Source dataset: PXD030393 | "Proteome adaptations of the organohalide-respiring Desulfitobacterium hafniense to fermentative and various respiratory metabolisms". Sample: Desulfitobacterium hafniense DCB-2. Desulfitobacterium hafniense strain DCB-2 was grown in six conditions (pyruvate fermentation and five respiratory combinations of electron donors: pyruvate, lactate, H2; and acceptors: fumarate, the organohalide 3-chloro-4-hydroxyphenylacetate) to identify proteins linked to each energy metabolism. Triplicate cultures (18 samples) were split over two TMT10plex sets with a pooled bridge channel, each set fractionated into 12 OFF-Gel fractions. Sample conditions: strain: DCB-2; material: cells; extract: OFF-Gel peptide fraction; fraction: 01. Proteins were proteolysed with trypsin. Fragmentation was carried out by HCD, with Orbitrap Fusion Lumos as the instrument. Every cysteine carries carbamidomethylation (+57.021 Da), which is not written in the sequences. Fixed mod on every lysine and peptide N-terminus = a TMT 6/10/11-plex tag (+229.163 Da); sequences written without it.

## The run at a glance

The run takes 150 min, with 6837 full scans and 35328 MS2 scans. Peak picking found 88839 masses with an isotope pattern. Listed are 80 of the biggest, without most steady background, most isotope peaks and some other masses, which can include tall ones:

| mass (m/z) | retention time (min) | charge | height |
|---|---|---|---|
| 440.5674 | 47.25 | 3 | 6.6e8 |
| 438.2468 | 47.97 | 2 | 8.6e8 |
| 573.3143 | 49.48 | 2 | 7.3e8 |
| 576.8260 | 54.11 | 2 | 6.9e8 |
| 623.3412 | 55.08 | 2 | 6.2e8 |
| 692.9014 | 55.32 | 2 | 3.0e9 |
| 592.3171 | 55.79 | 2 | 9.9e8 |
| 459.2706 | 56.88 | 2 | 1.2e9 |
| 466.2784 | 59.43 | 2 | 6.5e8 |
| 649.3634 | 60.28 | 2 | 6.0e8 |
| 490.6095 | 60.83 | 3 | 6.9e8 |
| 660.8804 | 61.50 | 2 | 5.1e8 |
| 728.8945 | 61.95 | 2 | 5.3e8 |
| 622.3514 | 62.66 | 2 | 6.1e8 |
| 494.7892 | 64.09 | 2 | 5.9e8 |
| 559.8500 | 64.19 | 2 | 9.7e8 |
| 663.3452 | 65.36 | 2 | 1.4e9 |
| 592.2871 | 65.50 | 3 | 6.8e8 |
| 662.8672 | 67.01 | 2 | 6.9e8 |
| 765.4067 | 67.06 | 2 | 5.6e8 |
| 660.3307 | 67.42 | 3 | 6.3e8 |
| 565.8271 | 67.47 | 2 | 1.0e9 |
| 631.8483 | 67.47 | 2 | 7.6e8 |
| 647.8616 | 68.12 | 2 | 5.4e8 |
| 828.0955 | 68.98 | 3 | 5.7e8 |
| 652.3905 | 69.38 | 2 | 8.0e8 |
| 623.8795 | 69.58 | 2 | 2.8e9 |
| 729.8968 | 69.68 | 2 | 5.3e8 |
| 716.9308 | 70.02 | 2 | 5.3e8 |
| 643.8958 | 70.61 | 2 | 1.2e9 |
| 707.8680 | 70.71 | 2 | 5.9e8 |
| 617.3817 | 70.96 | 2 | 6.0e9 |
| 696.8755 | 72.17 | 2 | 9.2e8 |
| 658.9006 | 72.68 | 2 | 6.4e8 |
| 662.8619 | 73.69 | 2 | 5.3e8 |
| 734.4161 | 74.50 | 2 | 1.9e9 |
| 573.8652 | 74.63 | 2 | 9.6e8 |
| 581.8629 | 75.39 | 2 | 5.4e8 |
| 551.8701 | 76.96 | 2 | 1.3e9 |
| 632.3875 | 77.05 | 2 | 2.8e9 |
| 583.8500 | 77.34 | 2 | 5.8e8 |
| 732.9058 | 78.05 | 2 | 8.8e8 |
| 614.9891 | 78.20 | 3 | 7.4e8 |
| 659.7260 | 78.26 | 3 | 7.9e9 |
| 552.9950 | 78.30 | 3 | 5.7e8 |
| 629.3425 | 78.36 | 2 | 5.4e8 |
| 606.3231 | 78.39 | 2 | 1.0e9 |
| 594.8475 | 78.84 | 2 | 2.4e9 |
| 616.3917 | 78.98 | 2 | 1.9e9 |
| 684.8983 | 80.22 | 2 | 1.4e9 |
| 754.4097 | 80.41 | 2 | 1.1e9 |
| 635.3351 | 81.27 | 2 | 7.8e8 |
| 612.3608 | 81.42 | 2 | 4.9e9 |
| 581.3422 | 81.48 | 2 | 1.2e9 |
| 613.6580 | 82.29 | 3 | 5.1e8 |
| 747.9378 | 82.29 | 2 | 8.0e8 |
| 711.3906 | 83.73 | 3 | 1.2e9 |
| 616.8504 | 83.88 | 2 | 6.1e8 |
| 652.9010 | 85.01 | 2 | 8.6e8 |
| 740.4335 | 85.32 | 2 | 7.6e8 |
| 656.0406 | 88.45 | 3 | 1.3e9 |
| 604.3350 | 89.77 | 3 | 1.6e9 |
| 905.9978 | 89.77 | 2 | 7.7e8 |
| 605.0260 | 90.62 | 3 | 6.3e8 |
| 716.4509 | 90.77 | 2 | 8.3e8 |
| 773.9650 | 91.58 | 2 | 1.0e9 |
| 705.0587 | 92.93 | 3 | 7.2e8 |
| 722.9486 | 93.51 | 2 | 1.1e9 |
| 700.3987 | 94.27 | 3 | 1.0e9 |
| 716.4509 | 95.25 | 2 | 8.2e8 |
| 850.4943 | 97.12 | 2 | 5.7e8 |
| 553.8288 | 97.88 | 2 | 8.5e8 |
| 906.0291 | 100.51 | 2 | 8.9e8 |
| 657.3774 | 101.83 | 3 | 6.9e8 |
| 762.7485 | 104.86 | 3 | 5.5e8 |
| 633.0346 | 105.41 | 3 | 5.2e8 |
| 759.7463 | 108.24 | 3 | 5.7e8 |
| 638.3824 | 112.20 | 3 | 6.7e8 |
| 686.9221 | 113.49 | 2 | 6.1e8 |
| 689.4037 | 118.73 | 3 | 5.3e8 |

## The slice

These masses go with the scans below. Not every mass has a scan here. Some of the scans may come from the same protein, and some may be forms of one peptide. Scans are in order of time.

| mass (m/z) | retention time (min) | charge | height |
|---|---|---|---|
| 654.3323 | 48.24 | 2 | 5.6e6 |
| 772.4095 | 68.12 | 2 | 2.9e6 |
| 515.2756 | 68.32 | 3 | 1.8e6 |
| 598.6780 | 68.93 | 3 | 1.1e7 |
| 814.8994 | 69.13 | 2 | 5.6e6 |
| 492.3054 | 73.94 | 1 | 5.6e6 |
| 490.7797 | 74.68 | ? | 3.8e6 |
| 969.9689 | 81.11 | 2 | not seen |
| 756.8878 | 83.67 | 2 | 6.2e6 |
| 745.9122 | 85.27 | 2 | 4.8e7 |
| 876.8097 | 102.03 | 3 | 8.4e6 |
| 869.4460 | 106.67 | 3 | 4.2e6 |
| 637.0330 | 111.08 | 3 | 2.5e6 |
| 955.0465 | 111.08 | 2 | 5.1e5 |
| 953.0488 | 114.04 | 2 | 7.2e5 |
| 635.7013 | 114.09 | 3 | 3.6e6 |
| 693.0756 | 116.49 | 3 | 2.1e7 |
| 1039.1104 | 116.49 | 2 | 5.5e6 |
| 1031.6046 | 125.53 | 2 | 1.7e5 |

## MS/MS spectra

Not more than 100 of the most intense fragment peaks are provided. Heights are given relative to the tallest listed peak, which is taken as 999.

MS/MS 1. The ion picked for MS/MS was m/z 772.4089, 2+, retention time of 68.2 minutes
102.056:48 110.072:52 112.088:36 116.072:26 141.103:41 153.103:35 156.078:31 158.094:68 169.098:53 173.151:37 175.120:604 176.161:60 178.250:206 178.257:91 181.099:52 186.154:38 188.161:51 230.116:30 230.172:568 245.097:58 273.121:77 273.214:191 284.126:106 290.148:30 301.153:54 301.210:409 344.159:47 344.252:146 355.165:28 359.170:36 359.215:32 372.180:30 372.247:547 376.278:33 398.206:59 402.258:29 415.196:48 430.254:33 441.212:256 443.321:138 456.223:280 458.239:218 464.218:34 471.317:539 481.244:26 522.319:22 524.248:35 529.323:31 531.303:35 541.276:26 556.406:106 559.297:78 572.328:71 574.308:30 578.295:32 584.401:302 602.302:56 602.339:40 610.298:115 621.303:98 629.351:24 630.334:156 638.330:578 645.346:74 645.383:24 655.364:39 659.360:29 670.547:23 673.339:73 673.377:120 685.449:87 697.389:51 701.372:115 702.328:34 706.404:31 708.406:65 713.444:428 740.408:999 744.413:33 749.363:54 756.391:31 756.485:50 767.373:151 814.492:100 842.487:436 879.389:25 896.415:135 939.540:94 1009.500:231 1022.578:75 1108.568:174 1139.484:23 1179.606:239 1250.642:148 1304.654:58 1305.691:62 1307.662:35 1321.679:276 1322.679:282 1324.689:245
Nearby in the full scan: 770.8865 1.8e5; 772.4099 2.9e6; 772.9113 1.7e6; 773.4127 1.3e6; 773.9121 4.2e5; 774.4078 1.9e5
Marked peaks:
740.408: prec-CH4SO++
175.120: y1
638.330: y6-CH4SO
230.172: intact tag
372.247: b2
471.317: b3
842.487: b6
713.444: b5
301.210: b1
584.401: b4
441.212: y4-NH3
1179.606: y11-CH4SO
1009.500: y9-CH4SO
458.239: y4
273.214: a1
1108.568: y10-CH4SO
767.373: y7-CH4SO
344.252: a2
443.321: a3
896.415: y8-CH4SO
556.406: a4
284.126: PAD internal
814.492: a6
939.540: b7
685.449: a5
273.121: y2-NH3
1022.578: b8-CH4SO
158.094: y1-NH3
1305.691: b11-CH4SO
102.056: imm(E)
344.159: y3-NH3
112.088: imm(R-NH3)
702.328: y6
290.148: y2
372.180: IEE internal
541.276: y5-CH4SO
Ranked matches:
1. AAVIEEPM[Oxidation]PADR - 0.99
Protein: Uncharacterized protein (Dhaf_0589, B8FV09)

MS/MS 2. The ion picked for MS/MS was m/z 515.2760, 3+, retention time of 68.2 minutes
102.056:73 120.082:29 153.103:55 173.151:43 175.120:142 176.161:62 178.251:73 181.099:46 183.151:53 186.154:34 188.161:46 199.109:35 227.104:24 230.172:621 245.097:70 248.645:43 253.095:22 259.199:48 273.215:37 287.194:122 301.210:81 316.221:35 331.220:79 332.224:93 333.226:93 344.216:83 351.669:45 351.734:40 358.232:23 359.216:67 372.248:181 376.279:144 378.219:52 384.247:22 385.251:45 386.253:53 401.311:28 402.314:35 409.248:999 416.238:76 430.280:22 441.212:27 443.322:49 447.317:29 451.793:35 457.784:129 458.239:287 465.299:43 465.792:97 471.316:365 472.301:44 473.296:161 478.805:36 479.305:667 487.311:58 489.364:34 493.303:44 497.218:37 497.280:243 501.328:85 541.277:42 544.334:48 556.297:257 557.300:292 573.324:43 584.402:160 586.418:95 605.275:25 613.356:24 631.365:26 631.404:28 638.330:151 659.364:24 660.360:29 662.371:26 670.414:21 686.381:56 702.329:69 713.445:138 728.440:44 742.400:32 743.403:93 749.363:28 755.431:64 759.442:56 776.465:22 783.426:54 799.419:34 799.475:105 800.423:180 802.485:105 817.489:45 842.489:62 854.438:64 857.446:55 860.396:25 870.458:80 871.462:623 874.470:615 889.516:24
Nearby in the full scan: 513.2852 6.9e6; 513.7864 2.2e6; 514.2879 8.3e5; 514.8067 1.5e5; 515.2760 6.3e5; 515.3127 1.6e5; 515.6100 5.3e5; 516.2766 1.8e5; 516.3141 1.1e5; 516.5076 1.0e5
The same neutral mass as scan 1, at another charge and at about the same time. The peaks in common include scan 1's b2, b3, b4, b5, b6, y1, y4 and y6.
Marked peaks:
230.172: intact tag
471.316: b3
458.239: y4
372.248: b2
584.402: b4
638.330: y6-CH4SO
175.120: y1
713.445: b5
301.210: b1
102.056: imm(E)
702.329: y6
842.489: b6
443.322: a3
181.099: y3++
351.669: y6++
541.277: y5-CH4SO
273.215: a1
441.212: y4-NH3
605.275: y5
Ranked matches:
1. AAVIEEPM[Oxidation]PADR - 0.99
Protein: Uncharacterized protein (Dhaf_0589, B8FV09)

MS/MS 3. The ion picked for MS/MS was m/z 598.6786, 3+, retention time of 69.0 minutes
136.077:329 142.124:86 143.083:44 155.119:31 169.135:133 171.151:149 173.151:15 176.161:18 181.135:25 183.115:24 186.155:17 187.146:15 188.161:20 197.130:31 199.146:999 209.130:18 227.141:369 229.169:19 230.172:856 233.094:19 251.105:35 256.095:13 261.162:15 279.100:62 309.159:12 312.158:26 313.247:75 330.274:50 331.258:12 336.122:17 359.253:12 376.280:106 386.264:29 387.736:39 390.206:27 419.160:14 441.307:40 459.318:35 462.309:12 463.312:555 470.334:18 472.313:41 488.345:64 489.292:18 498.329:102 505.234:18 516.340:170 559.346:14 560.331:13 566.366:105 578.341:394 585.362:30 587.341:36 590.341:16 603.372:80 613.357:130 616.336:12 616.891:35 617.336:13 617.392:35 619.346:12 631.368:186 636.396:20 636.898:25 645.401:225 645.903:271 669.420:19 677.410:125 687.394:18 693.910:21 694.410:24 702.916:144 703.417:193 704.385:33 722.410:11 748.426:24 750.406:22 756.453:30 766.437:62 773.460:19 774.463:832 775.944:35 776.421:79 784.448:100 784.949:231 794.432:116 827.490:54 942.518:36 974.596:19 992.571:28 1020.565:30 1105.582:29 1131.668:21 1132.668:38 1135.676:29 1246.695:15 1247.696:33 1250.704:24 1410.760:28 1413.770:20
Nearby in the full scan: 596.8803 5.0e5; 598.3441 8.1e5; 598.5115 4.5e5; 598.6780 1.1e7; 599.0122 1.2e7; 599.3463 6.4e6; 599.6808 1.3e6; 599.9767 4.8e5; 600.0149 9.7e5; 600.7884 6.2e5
Marked peaks: no assignments
Ranked matches: unknown

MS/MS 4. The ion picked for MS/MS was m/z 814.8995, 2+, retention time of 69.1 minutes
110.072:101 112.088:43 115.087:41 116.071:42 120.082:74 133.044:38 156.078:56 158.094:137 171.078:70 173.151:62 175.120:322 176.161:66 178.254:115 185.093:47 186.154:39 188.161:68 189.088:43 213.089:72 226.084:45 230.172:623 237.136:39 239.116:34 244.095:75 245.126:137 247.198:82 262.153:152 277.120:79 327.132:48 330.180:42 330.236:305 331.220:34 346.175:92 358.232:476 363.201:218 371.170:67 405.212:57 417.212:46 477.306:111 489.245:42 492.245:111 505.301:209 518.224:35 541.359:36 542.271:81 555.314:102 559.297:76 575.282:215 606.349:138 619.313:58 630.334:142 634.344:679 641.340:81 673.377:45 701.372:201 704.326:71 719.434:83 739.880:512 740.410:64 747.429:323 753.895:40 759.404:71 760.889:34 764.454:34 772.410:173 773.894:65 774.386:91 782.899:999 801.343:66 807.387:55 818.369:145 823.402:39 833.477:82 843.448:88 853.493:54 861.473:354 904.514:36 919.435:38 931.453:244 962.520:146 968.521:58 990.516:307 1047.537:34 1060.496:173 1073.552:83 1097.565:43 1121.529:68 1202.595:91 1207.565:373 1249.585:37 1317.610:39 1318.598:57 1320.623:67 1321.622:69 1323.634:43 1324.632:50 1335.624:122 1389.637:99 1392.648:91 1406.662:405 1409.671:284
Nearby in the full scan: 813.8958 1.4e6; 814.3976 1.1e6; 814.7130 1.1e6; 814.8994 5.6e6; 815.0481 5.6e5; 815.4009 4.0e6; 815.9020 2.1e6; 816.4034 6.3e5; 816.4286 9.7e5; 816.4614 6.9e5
Marked peaks:
782.899: prec-CH4SO++
634.344: b3
230.172: intact tag
358.232: b1
1207.565: y10-CH4SO
861.473: b5
747.429: b4
175.120: y1
990.516: b6
330.236: a1
931.453: y8-CH4SO
363.201: y3
575.282: y5-CH4SO
505.301: b2
1060.496: y9-CH4SO
262.153: y2
962.520: a6
818.369: y7-CH4SO
606.349: a3
158.094: y1-NH3
245.126: y2-NH3
492.245: y4
477.306: a2
346.175: y3-NH3
1202.595: b8-CH4SO
1073.552: b7-CH4SO
719.434: a4
833.477: a5
120.082: imm(F)
704.326: y6-CH4SO
112.088: imm(R-NH3)
Ranked matches:
1. QFEINEM[Oxidation]ETSR - 0.99
Protein: Uncharacterized protein (Dhaf_0589, B8FV09)

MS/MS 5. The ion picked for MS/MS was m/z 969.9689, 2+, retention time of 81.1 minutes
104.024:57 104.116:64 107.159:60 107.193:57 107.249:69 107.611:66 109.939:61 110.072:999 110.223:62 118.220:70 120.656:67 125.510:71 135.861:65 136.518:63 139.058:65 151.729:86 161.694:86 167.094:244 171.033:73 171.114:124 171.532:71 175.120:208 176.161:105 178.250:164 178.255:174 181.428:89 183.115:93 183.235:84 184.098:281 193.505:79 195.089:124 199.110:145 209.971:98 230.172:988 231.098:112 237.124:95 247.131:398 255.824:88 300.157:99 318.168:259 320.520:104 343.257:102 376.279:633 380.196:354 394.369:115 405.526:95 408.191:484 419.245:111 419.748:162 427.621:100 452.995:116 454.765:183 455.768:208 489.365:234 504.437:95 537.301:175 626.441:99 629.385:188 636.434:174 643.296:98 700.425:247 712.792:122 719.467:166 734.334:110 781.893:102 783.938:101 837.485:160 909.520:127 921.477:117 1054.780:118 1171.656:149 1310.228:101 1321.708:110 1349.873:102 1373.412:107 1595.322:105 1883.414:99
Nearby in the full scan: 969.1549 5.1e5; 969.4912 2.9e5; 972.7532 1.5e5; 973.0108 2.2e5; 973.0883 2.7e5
Marked peaks: no assignments
Ranked matches: not identified

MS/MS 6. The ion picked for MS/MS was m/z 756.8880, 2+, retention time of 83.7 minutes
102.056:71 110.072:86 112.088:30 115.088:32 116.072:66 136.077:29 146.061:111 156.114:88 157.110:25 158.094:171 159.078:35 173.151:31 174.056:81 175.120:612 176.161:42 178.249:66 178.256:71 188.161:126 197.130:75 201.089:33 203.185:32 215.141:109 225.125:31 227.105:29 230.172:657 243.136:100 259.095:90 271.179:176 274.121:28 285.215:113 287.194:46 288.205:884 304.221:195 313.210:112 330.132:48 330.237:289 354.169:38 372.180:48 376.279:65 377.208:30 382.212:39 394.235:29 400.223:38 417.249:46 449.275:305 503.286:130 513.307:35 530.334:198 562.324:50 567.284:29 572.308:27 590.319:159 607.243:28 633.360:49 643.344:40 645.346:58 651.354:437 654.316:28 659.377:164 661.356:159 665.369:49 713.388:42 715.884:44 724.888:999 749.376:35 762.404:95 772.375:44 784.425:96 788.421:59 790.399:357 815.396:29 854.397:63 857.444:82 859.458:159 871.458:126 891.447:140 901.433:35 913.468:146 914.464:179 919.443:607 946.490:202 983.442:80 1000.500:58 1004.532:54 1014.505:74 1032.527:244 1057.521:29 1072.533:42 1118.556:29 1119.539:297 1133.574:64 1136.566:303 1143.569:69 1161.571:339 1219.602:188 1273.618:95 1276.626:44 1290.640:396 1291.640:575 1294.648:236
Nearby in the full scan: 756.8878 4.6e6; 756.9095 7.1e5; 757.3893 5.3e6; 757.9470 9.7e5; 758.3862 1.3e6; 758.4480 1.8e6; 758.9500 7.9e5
Marked peaks:
724.888: prec-CH4SO++
288.205: y2
230.172: intact tag
175.120: y1
919.443: b6-CH4SO
790.399: b5-CH4SO
1161.571: b8-CH4SO
1136.566: y9
1119.539: y9-NH3
1032.527: b7-CH4SO
946.490: y8
530.334: y4
271.179: y2-NH3
158.094: y1-NH3
659.377: y5
590.319: b3-CH4SO
661.356: b4-CH4SO
859.458: y7
503.286: b2-CH4SO
983.442: b6
102.056: imm(E)
854.397: b5
788.421: y6
372.180: EEL internal
330.132: AEE internal
417.249: y3
354.169: EEL-H2O internal
400.223: y3-NH3
513.307: y4-NH3
377.208: b1
112.088: imm(R-NH3)
1118.556: y9-H2O
567.284: b2
654.316: b3
157.110: y1-H2O
Ranked matches:
1. M[Oxidation]W[Trp->Kynurenin]SAEELEIR - 0.90
Protein: NH(3)-dependent NAD(+) synthetase (nadE, B8FWX5)

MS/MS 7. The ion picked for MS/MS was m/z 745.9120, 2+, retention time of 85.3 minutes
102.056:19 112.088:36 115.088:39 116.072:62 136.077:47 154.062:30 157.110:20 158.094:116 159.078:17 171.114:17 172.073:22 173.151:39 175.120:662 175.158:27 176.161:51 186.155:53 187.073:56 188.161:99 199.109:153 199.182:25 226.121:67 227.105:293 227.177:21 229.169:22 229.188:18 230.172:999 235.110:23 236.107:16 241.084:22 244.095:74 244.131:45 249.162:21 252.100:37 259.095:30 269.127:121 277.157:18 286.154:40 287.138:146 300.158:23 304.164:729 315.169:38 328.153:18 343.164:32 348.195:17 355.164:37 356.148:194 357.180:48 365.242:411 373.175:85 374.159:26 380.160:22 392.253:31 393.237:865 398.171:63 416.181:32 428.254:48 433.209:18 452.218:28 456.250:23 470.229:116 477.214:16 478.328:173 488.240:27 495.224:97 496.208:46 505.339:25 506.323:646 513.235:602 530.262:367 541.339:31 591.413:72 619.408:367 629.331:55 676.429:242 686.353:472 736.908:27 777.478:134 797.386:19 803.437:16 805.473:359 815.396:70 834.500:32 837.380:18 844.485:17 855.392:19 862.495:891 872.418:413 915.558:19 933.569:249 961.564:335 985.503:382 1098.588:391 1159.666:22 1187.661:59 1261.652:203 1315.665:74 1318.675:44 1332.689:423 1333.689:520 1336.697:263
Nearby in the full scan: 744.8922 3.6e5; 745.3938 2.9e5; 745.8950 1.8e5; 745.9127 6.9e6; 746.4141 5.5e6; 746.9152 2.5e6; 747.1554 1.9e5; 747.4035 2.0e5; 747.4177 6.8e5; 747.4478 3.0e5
Marked peaks:
230.172: intact tag
862.495: b6
393.237: b1
304.164: y2
175.120: y1
506.323: b2
513.235: y4-NH3
686.353: y6
872.418: y8
365.242: a1
1098.588: y10
985.503: y9
530.262: y4
619.408: b3
805.473: b5
961.564: b7
227.105: PE internal
933.569: a7
676.429: b4
356.148: PEE internal
478.328: a2
199.109: PE-CO internal
287.138: y2-NH3
777.478: a5
158.094: y1-NH3
244.095: GEG internal
591.413: a3
815.396: y7
1187.661: b9
187.073: GE internal
629.331: y5
357.180: LGEG internal
136.077: imm(Y)
286.154: y2-H2O
315.169: y5++
112.088: imm(R-NH3)
834.500: a6
416.181: y3-NH3
343.164: GEGV internal
259.095: EE internal
736.908: prec-H2O++
199.182: LL-CO internal
300.158: LGE internal
1159.666: a9
241.084: EE-H2O internal
227.177: LL internal
157.110: y1-H2O
797.386: y7-H2O
855.392: y8-NH3
102.056: imm(E)
433.209: y3
844.485: b6-H2O
159.078: GE-CO internal
171.114: LG internal
Ranked matches:
1. YLLGEGVPEER - 0.99
Protein: NH(3)-dependent NAD(+) synthetase (nadE, B8FWX5)

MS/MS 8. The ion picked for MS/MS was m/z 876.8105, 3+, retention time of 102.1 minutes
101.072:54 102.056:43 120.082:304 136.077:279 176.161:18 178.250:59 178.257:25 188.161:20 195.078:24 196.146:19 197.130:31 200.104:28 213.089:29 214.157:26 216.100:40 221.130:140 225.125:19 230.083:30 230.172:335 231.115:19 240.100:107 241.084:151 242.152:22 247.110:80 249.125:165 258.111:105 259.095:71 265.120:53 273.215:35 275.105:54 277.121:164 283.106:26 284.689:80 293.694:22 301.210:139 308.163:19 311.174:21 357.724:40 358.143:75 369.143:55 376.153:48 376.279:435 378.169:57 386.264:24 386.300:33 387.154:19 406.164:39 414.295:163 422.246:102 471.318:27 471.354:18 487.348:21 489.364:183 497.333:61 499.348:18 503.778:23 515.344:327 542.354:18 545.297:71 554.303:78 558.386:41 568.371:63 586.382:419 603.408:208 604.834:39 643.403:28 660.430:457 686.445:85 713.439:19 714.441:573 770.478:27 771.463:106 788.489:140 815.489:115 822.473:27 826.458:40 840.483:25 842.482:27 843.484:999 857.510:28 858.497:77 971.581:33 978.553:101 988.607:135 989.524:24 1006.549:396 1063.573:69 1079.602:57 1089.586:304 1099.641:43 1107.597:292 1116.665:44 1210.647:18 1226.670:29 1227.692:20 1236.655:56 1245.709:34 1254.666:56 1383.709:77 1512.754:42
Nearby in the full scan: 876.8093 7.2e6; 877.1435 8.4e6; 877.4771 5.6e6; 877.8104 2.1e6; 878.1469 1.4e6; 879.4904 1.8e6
Marked peaks:
843.484: b6
714.441: b5
660.430: y4
376.279: y1
586.382: b4
1006.549: b7
230.172: intact tag
515.344: b3
1089.586: b8-H2O
120.082: imm(F)
1107.597: b8
136.077: imm(Y)
603.408: y3
489.364: y2
249.125: TF internal
277.121: FE internal
414.295: b2
241.084: EE-H2O internal
221.130: TF-CO internal
788.489: y5
301.210: b1
988.607: y7
815.489: a6
240.100: QE-H2O internal
771.463: y5-NH3
258.111: QE internal
978.553: a7
686.445: a5
247.110: YT-H2O internal
858.497: y6-NH3
1383.709: b10
259.095: EE internal
568.371: b4-H2O
497.333: b3-H2O
1079.602: a8
378.169: TFE internal
1254.666: b9
1236.655: b9-H2O
369.143: EEQ-H2O internal
101.072: imm(Q)
265.120: YT internal
1116.665: y8
1099.641: y8-NH3
102.056: imm(E)
1512.754: b11
558.386: a4
826.458: b6-NH3
216.100: SQ internal
406.164: FEE internal
273.215: a1
1245.709: y9
386.300: a2
971.581: y7-NH3
1226.670: a9
643.403: y4-NH3
200.104: AQ internal
857.510: y6-H2O
214.157: QL-CO internal
989.524: b7-NH3
242.152: QL internal
293.694: y3-NH3++
487.348: a3
1227.692: y9-H2O
231.115: TF-H2O internal
387.154: EEQ internal
471.354: y2-H2O
Ranked matches:
1. ALTAQEYTFEEQLSQGNLK - 0.99
Protein: NH(3)-dependent NAD(+) synthetase (nadE, B8FWX5)

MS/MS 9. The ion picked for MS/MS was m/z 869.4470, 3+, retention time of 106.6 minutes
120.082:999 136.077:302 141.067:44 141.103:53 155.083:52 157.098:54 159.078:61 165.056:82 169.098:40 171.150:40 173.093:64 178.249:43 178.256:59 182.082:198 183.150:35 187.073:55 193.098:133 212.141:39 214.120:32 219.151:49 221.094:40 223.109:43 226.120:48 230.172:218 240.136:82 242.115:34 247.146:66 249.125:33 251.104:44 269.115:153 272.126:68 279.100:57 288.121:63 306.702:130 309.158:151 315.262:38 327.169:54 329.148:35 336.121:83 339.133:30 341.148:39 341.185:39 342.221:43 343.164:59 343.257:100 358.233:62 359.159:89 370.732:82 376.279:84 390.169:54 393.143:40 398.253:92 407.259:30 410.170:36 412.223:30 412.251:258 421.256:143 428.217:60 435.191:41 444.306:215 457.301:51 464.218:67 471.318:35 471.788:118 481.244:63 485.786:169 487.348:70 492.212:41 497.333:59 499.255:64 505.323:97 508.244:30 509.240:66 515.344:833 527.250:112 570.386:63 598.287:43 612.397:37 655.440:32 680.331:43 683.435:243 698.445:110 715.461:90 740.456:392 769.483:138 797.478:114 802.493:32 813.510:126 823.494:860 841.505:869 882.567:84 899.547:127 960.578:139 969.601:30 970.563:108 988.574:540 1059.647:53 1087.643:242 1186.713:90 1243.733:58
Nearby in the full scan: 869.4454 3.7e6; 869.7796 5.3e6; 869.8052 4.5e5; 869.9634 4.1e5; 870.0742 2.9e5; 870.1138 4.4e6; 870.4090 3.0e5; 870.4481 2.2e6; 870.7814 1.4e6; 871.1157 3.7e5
Marked peaks: no assignments
Ranked matches: unassigned

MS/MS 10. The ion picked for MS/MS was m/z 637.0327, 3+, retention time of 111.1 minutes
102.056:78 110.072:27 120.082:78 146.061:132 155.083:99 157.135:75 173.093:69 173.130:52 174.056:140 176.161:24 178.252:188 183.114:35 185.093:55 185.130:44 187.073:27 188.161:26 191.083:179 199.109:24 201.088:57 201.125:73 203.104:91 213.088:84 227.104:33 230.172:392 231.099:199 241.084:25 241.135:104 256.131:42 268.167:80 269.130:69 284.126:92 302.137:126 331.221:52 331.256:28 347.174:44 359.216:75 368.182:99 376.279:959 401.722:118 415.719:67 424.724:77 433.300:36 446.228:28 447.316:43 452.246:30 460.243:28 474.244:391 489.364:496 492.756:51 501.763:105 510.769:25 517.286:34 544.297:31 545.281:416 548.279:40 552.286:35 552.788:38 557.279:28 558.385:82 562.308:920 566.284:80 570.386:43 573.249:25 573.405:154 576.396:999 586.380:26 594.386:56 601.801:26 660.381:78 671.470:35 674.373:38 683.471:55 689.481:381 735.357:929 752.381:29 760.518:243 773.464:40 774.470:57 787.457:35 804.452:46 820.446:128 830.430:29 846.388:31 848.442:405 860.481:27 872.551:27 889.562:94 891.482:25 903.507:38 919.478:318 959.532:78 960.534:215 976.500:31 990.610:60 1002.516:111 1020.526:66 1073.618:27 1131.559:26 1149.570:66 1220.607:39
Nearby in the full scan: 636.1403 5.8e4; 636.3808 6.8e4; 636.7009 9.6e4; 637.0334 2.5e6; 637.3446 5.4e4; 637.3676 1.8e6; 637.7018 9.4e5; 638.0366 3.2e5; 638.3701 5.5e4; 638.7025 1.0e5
Marked peaks:
576.396: y3
376.279: y1
735.357: b4
489.364: y2
545.281: b3
848.442: b5
230.172: intact tag
474.244: b2
689.481: y4
919.478: b6
760.518: y5
231.099: TE internal
820.446: a5
302.137: ATE internal
1002.516: b7-H2O
155.083: AT-H2O internal
889.562: y6
284.126: ATE-H2O internal
203.104: TE-CO internal
213.088: TE-H2O internal
558.385: y3-H2O
102.056: imm(E)
359.216: b1
157.135: LA-CO internal
201.125: LS internal
173.093: AT internal
1020.526: b7
1149.570: b8
990.610: y7
201.088: EA internal
173.130: LS-CO internal
331.221: a1
185.130: LA internal
1220.607: b9
671.470: y4-H2O
183.114: LS-H2O internal
517.286: a3
830.430: b5-H2O
187.073: DA internal
1131.559: b8-H2O
891.482: a6
Ranked matches:
1. EDAW[Trp->Kynurenin]LATEALSLK - 0.90
Protein: NH(3)-dependent NAD(+) synthetase (nadE, B8FWX5)

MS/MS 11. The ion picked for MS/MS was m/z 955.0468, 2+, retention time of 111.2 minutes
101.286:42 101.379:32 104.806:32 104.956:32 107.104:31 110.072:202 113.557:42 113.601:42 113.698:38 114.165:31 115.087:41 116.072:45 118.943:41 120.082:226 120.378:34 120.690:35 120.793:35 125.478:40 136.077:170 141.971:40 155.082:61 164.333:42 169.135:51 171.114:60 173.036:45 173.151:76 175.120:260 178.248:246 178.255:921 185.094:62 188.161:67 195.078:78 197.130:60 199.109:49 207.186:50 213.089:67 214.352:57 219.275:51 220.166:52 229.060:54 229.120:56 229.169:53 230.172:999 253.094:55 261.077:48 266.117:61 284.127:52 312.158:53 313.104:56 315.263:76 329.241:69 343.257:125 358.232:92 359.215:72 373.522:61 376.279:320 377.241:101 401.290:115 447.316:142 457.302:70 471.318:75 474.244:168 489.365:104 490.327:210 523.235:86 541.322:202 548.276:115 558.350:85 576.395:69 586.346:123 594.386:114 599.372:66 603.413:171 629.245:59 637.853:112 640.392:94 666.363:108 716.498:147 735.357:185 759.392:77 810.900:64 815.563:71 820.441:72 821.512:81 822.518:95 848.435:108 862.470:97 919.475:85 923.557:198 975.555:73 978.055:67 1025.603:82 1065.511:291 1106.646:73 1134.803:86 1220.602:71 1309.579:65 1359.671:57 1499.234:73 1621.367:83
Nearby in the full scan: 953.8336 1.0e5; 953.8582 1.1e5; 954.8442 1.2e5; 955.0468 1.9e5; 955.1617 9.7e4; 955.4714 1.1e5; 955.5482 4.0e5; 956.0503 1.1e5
Marked peaks:
230.172: intact tag
376.279: y1
735.357: b4
474.244: b2
848.435: b5
489.365: y2
919.475: b6
820.441: a5
359.215: b1
1220.602: b9
576.395: y3
Ranked matches:
1. EDAW[Trp->Kynurenin]LATEALSLK - 0.40
Protein: NH(3)-dependent NAD(+) synthetase (nadE, B8FWX5), if the peptide is right

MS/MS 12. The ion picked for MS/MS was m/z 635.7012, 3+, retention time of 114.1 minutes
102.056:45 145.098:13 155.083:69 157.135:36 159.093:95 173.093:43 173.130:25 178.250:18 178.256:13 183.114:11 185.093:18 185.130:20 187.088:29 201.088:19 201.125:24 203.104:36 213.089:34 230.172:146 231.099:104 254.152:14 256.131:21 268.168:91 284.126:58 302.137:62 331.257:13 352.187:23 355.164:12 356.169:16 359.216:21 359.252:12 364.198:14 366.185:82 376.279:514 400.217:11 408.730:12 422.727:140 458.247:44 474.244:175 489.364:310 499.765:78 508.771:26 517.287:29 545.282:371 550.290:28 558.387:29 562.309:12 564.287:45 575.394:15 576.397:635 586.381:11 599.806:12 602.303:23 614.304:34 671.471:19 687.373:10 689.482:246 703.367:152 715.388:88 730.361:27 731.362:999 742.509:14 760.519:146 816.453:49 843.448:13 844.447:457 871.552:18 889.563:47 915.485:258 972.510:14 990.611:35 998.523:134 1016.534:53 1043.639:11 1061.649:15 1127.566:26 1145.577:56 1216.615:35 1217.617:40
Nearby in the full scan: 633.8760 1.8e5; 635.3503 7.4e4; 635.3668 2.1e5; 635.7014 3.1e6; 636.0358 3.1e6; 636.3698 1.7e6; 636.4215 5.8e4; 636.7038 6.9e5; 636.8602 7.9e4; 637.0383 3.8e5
Against scan 10, the neutral mass is about 3.99 Da lighter. Shared peaks include that scan's b3, y1, y2, y3, y4, y5, y6 and y7. Shifted by that mass: that scan's b4 to 731.362, b5 to 844.447, b6 to 915.485, b7 to 1016.534, b8 to 1145.577.
Marked peaks:
731.362: b4
576.397: y3
376.279: y1
844.447: b5
545.282: b3
489.364: y2
915.485: b6
689.482: y4
474.244: b2
703.367: a4
230.172: intact tag
760.519: y5
998.523: b7-H2O
231.099: TE internal
159.093: imm(W)
155.083: AT-H2O internal
302.137: ATE internal
284.126: ATE-H2O internal
1145.577: b8
1016.534: b7
816.453: a5
889.563: y6
102.056: imm(E)
173.093: AT internal
1217.617: b9 13C
157.135: LA-CO internal
203.104: TE-CO internal
990.611: y7
1216.615: b9
213.089: TE-H2O internal
558.387: y3-H2O
517.287: a3
1127.566: b8-H2O
173.130: LS-CO internal
201.125: LS internal
359.216: b1
185.130: LA internal
671.471: y4-H2O
201.088: EA internal
871.552: y6-H2O
1061.649: y8
742.509: y5-H2O
145.098: AT-CO internal
359.252: y1-NH3
1043.639: y8-H2O
183.114: LS-H2O internal
Ranked matches:
1. EDAWLATEALSLK - 0.99
Protein: NH(3)-dependent NAD(+) synthetase (nadE, B8FWX5)

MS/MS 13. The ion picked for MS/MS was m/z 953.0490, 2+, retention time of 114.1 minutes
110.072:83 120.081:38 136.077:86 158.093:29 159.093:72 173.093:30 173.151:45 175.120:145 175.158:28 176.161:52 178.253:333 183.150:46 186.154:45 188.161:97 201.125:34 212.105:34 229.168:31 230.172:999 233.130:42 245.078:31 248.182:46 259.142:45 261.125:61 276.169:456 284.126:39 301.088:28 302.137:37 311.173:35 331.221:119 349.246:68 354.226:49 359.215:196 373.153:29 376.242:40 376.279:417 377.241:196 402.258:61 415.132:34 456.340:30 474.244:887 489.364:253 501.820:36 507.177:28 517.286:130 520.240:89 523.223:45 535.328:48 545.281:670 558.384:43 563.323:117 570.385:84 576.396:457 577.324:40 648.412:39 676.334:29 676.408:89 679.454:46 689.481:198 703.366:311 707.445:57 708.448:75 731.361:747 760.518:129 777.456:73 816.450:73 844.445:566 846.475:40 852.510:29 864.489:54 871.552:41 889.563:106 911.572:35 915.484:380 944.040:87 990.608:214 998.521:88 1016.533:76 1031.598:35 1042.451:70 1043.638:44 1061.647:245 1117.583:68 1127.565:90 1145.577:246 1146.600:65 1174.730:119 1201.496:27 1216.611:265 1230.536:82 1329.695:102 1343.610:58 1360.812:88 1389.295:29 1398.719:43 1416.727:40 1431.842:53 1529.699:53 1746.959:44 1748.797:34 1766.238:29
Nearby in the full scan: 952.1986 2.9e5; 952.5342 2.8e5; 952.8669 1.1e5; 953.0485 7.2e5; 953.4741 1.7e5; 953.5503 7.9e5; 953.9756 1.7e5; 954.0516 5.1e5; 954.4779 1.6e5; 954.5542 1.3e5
The same neutral mass as scan 12, in a different charge state and at about the same time. The peaks in common include scan 12's y1, y2, y3, y4, y5, y6, y7 and y8.
Marked peaks:
230.172: intact tag
474.244: b2
731.361: b4
545.281: b3
844.445: b5
576.396: y3
376.279: y1
915.484: b6
703.366: a4
1216.611: b9
489.364: y2
1145.577: b8
1061.647: y8
990.608: y7
689.481: y4
359.215: b1
517.286: a3
760.518: y5
331.221: a1
1174.730: y9
889.563: y6
1329.695: b10
1127.565: b8-H2O
1360.812: y10
998.521: b7-H2O
944.040: prec-H2O++
1016.533: b7
816.450: a5
159.093: imm(W)
1117.583: a8
1431.842: y11
1043.638: y8-H2O
1398.719: b11-H2O
558.384: y3-H2O
871.552: y6-H2O
1416.727: b11
284.126: ATE-H2O internal
302.137: ATE internal
201.125: LS internal
173.093: AT internal
373.153: DAW internal
Ranked matches:
1. EDAWLATEALSLK - 0.99
Protein: NH(3)-dependent NAD(+) synthetase (nadE, B8FWX5)
Further peaks fit a co-eluting peptide: FWLTSPYFDEDTR, charge 2, m/z 953.47; its peaks: y1 175.120, y2 276.169, y4 520.240, b2 563.323, b3 676.408, b4 777.456, b5 864.489, y8 1042.451, y10 1230.536, y12 1529.699

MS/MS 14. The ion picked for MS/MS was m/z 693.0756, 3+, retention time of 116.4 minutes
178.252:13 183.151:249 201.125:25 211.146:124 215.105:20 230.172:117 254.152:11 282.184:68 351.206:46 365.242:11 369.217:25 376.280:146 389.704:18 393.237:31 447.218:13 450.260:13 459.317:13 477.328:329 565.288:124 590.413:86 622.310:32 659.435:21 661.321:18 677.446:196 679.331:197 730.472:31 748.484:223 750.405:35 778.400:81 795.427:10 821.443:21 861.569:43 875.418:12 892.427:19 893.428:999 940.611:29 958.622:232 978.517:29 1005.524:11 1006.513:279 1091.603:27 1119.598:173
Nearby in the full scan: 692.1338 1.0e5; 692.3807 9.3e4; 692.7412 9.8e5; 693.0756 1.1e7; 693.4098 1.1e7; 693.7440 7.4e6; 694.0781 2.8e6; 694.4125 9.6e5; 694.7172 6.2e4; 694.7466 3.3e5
Marked peaks:
893.428: b7
477.328: y2
1006.513: b8
183.151: LP-CO internal
958.622: y7
748.484: y5
679.331: b5
677.446: y4
1119.598: b9
376.280: y1
211.146: LP internal
565.288: b3
230.172: intact tag
590.413: y3
778.400: b6
282.184: PIA internal
861.569: y6
750.405: a6
622.310: b4
730.472: y5-H2O
393.237: b1
978.517: a8
940.611: y7-H2O
1091.603: a9
369.217: PIAS internal
201.125: SL internal
659.435: y4-H2O
215.105: VD internal
661.321: b5-H2O
450.260: b2
459.317: y2-H2O
875.418: b7-H2O
365.242: a1
Ranked matches:
1. YGDGGVDILPIASLTK - 0.99
Protein: NH(3)-dependent NAD(+) synthetase (nadE, B8FWX5)

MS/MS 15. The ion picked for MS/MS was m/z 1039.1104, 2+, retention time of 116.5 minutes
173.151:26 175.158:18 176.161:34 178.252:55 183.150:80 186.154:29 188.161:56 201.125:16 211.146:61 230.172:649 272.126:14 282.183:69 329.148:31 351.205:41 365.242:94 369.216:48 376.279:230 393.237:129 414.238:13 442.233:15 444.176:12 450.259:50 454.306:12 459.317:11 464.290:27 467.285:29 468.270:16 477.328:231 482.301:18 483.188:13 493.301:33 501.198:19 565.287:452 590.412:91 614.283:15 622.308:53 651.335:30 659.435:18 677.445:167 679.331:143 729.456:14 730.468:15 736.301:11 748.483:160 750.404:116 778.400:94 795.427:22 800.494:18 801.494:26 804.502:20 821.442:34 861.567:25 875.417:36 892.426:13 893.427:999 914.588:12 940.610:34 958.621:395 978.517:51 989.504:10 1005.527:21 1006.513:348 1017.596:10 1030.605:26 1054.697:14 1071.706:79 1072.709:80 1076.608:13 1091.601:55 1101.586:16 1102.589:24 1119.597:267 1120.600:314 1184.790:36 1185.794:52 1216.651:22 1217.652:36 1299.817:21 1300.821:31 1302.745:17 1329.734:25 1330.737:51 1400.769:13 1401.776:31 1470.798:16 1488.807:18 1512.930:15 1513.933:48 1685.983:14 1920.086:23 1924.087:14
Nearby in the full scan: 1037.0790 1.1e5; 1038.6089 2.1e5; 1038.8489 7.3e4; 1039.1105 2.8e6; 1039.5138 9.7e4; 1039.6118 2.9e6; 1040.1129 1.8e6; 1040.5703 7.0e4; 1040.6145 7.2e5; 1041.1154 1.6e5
Same neutral mass as scan 14, at another charge and at about the same time. Shared peaks include scan 14's b9, y1, y2, y3, y4, y5, y6 and y7.
Marked peaks:
893.427: b7
230.172: intact tag
565.287: b3
958.621: y7
1006.513: b8
1120.600: b9 13C
1119.597: b9
477.328: y2
376.279: y1
677.445: y4
748.483: y5
679.331: b5
393.237: b1
750.404: a6
365.242: a1
778.400: b6
590.412: y3
183.150: LP-CO internal
1072.709: y8 13C
1071.706: y8
282.183: PIA internal
211.146: LP internal
1091.601: a9
622.308: b4
1185.794: y9 13C
978.517: a8
450.259: b2
369.216: PIAS internal
1184.790: y9
875.417: b7-H2O
940.610: y7-H2O
1300.821: y10 13C
329.148: DGGV internal
651.335: a5
1030.605: prec-NH3++
1329.734: b11
861.567: y6
1216.651: b10
1299.817: y10
659.435: y4-H2O
482.301: PIASL internal
1101.586: b9-H2O
201.125: SL internal
1512.930: y13
730.468: y5-H2O
272.126: GVD internal
1400.769: b12
459.317: y2-H2O
Ranked matches:
1. YGDGGVDILPIASLTK - 0.99
Protein: NH(3)-dependent NAD(+) synthetase (nadE, B8FWX5)

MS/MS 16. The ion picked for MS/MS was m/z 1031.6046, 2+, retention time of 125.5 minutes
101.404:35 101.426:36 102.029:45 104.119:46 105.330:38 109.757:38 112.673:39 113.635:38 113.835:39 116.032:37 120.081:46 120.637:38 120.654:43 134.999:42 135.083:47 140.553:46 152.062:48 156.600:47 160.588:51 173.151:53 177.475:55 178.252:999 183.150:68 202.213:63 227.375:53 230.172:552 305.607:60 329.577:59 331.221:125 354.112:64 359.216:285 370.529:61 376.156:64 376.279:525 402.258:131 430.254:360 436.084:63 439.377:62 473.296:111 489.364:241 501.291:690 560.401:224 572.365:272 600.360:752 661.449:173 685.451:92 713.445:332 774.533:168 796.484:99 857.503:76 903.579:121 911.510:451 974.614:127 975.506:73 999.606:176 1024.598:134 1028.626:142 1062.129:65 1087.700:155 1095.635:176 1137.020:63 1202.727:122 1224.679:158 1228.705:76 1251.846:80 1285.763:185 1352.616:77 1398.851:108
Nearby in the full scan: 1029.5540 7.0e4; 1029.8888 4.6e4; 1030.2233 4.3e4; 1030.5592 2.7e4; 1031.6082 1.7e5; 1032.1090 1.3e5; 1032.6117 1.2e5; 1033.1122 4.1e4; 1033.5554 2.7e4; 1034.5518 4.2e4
Marked peaks:
600.360: b4
501.291: b3
230.172: intact tag
376.279: y1
911.510: b7-CH4SO
430.254: b2
713.445: b5
359.216: b1
572.365: a4
489.364: y2
560.401: y3
1285.763: y10-CH4SO
999.606: prec-CH4SO++
1095.635: b9-CH4SO
661.449: y4
774.533: y5
1224.679: b10-CH4SO
1087.700: y8
1024.598: b8-CH4SO
402.258: a2
974.614: y7
331.221: a1
1202.727: y9
903.579: y6
473.296: a3
1398.851: y11-CH4SO
796.484: b6-CH4SO
685.451: a5
975.506: b7
376.156: LM[Oxidation]D internal
Ranked matches:
1. EAAVLM[Oxidation]DLAELTALK - 0.99
Protein: Translational regulator CsrA (csrA, B8FTV6)

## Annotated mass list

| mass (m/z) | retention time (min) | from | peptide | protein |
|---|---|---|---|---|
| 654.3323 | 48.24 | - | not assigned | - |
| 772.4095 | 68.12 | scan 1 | AAVIEEPM[Oxidation]PADR | Uncharacterized protein (B8FV09) |
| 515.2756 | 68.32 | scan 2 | AAVIEEPM[Oxidation]PADR | Uncharacterized protein (B8FV09) |
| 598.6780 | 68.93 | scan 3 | not assigned | - |
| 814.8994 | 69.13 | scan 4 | QFEINEM[Oxidation]ETSR | Uncharacterized protein (B8FV09) |
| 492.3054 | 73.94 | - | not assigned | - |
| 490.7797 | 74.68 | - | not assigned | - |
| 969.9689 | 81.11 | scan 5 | not assigned | - |
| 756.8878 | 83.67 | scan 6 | M[Oxidation]W[Trp->Kynurenin]SAEELEIR | nadE |
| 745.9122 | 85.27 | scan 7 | YLLGEGVPEER | nadE |
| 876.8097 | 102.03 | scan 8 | ALTAQEYTFEEQLSQGNLK | nadE |
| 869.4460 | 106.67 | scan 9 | not assigned | - |
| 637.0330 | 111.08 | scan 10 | EDAW[Trp->Kynurenin]LATEALSLK | nadE |
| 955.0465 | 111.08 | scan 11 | EDAW[Trp->Kynurenin]LATEALSLK (only a guess) | nadE, if the peptide is right |
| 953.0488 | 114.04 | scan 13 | EDAWLATEALSLK | nadE |
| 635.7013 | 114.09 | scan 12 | EDAWLATEALSLK | nadE |
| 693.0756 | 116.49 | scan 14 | YGDGGVDILPIASLTK | nadE |
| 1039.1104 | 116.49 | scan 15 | YGDGGVDILPIASLTK | nadE |
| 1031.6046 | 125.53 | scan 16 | EAAVLM[Oxidation]DLAELTALK | csrA |

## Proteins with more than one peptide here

- Scans 1, 2 and 4: 2 peptides of Uncharacterized protein (Dhaf_0589, B8FV09). These scans cover residues 103-113 and 315-326 of its 347 residues.
- Scans 6, 7, 8, 10, 12, 13, 14 and 15: 5 peptides of NH(3)-dependent NAD(+) synthetase (nadE, B8FWX5). These scans cover residues 1-10, 70-82, 102-120, 156-171 and 216-226 of its 255 residues. Scan 11 may belong here too.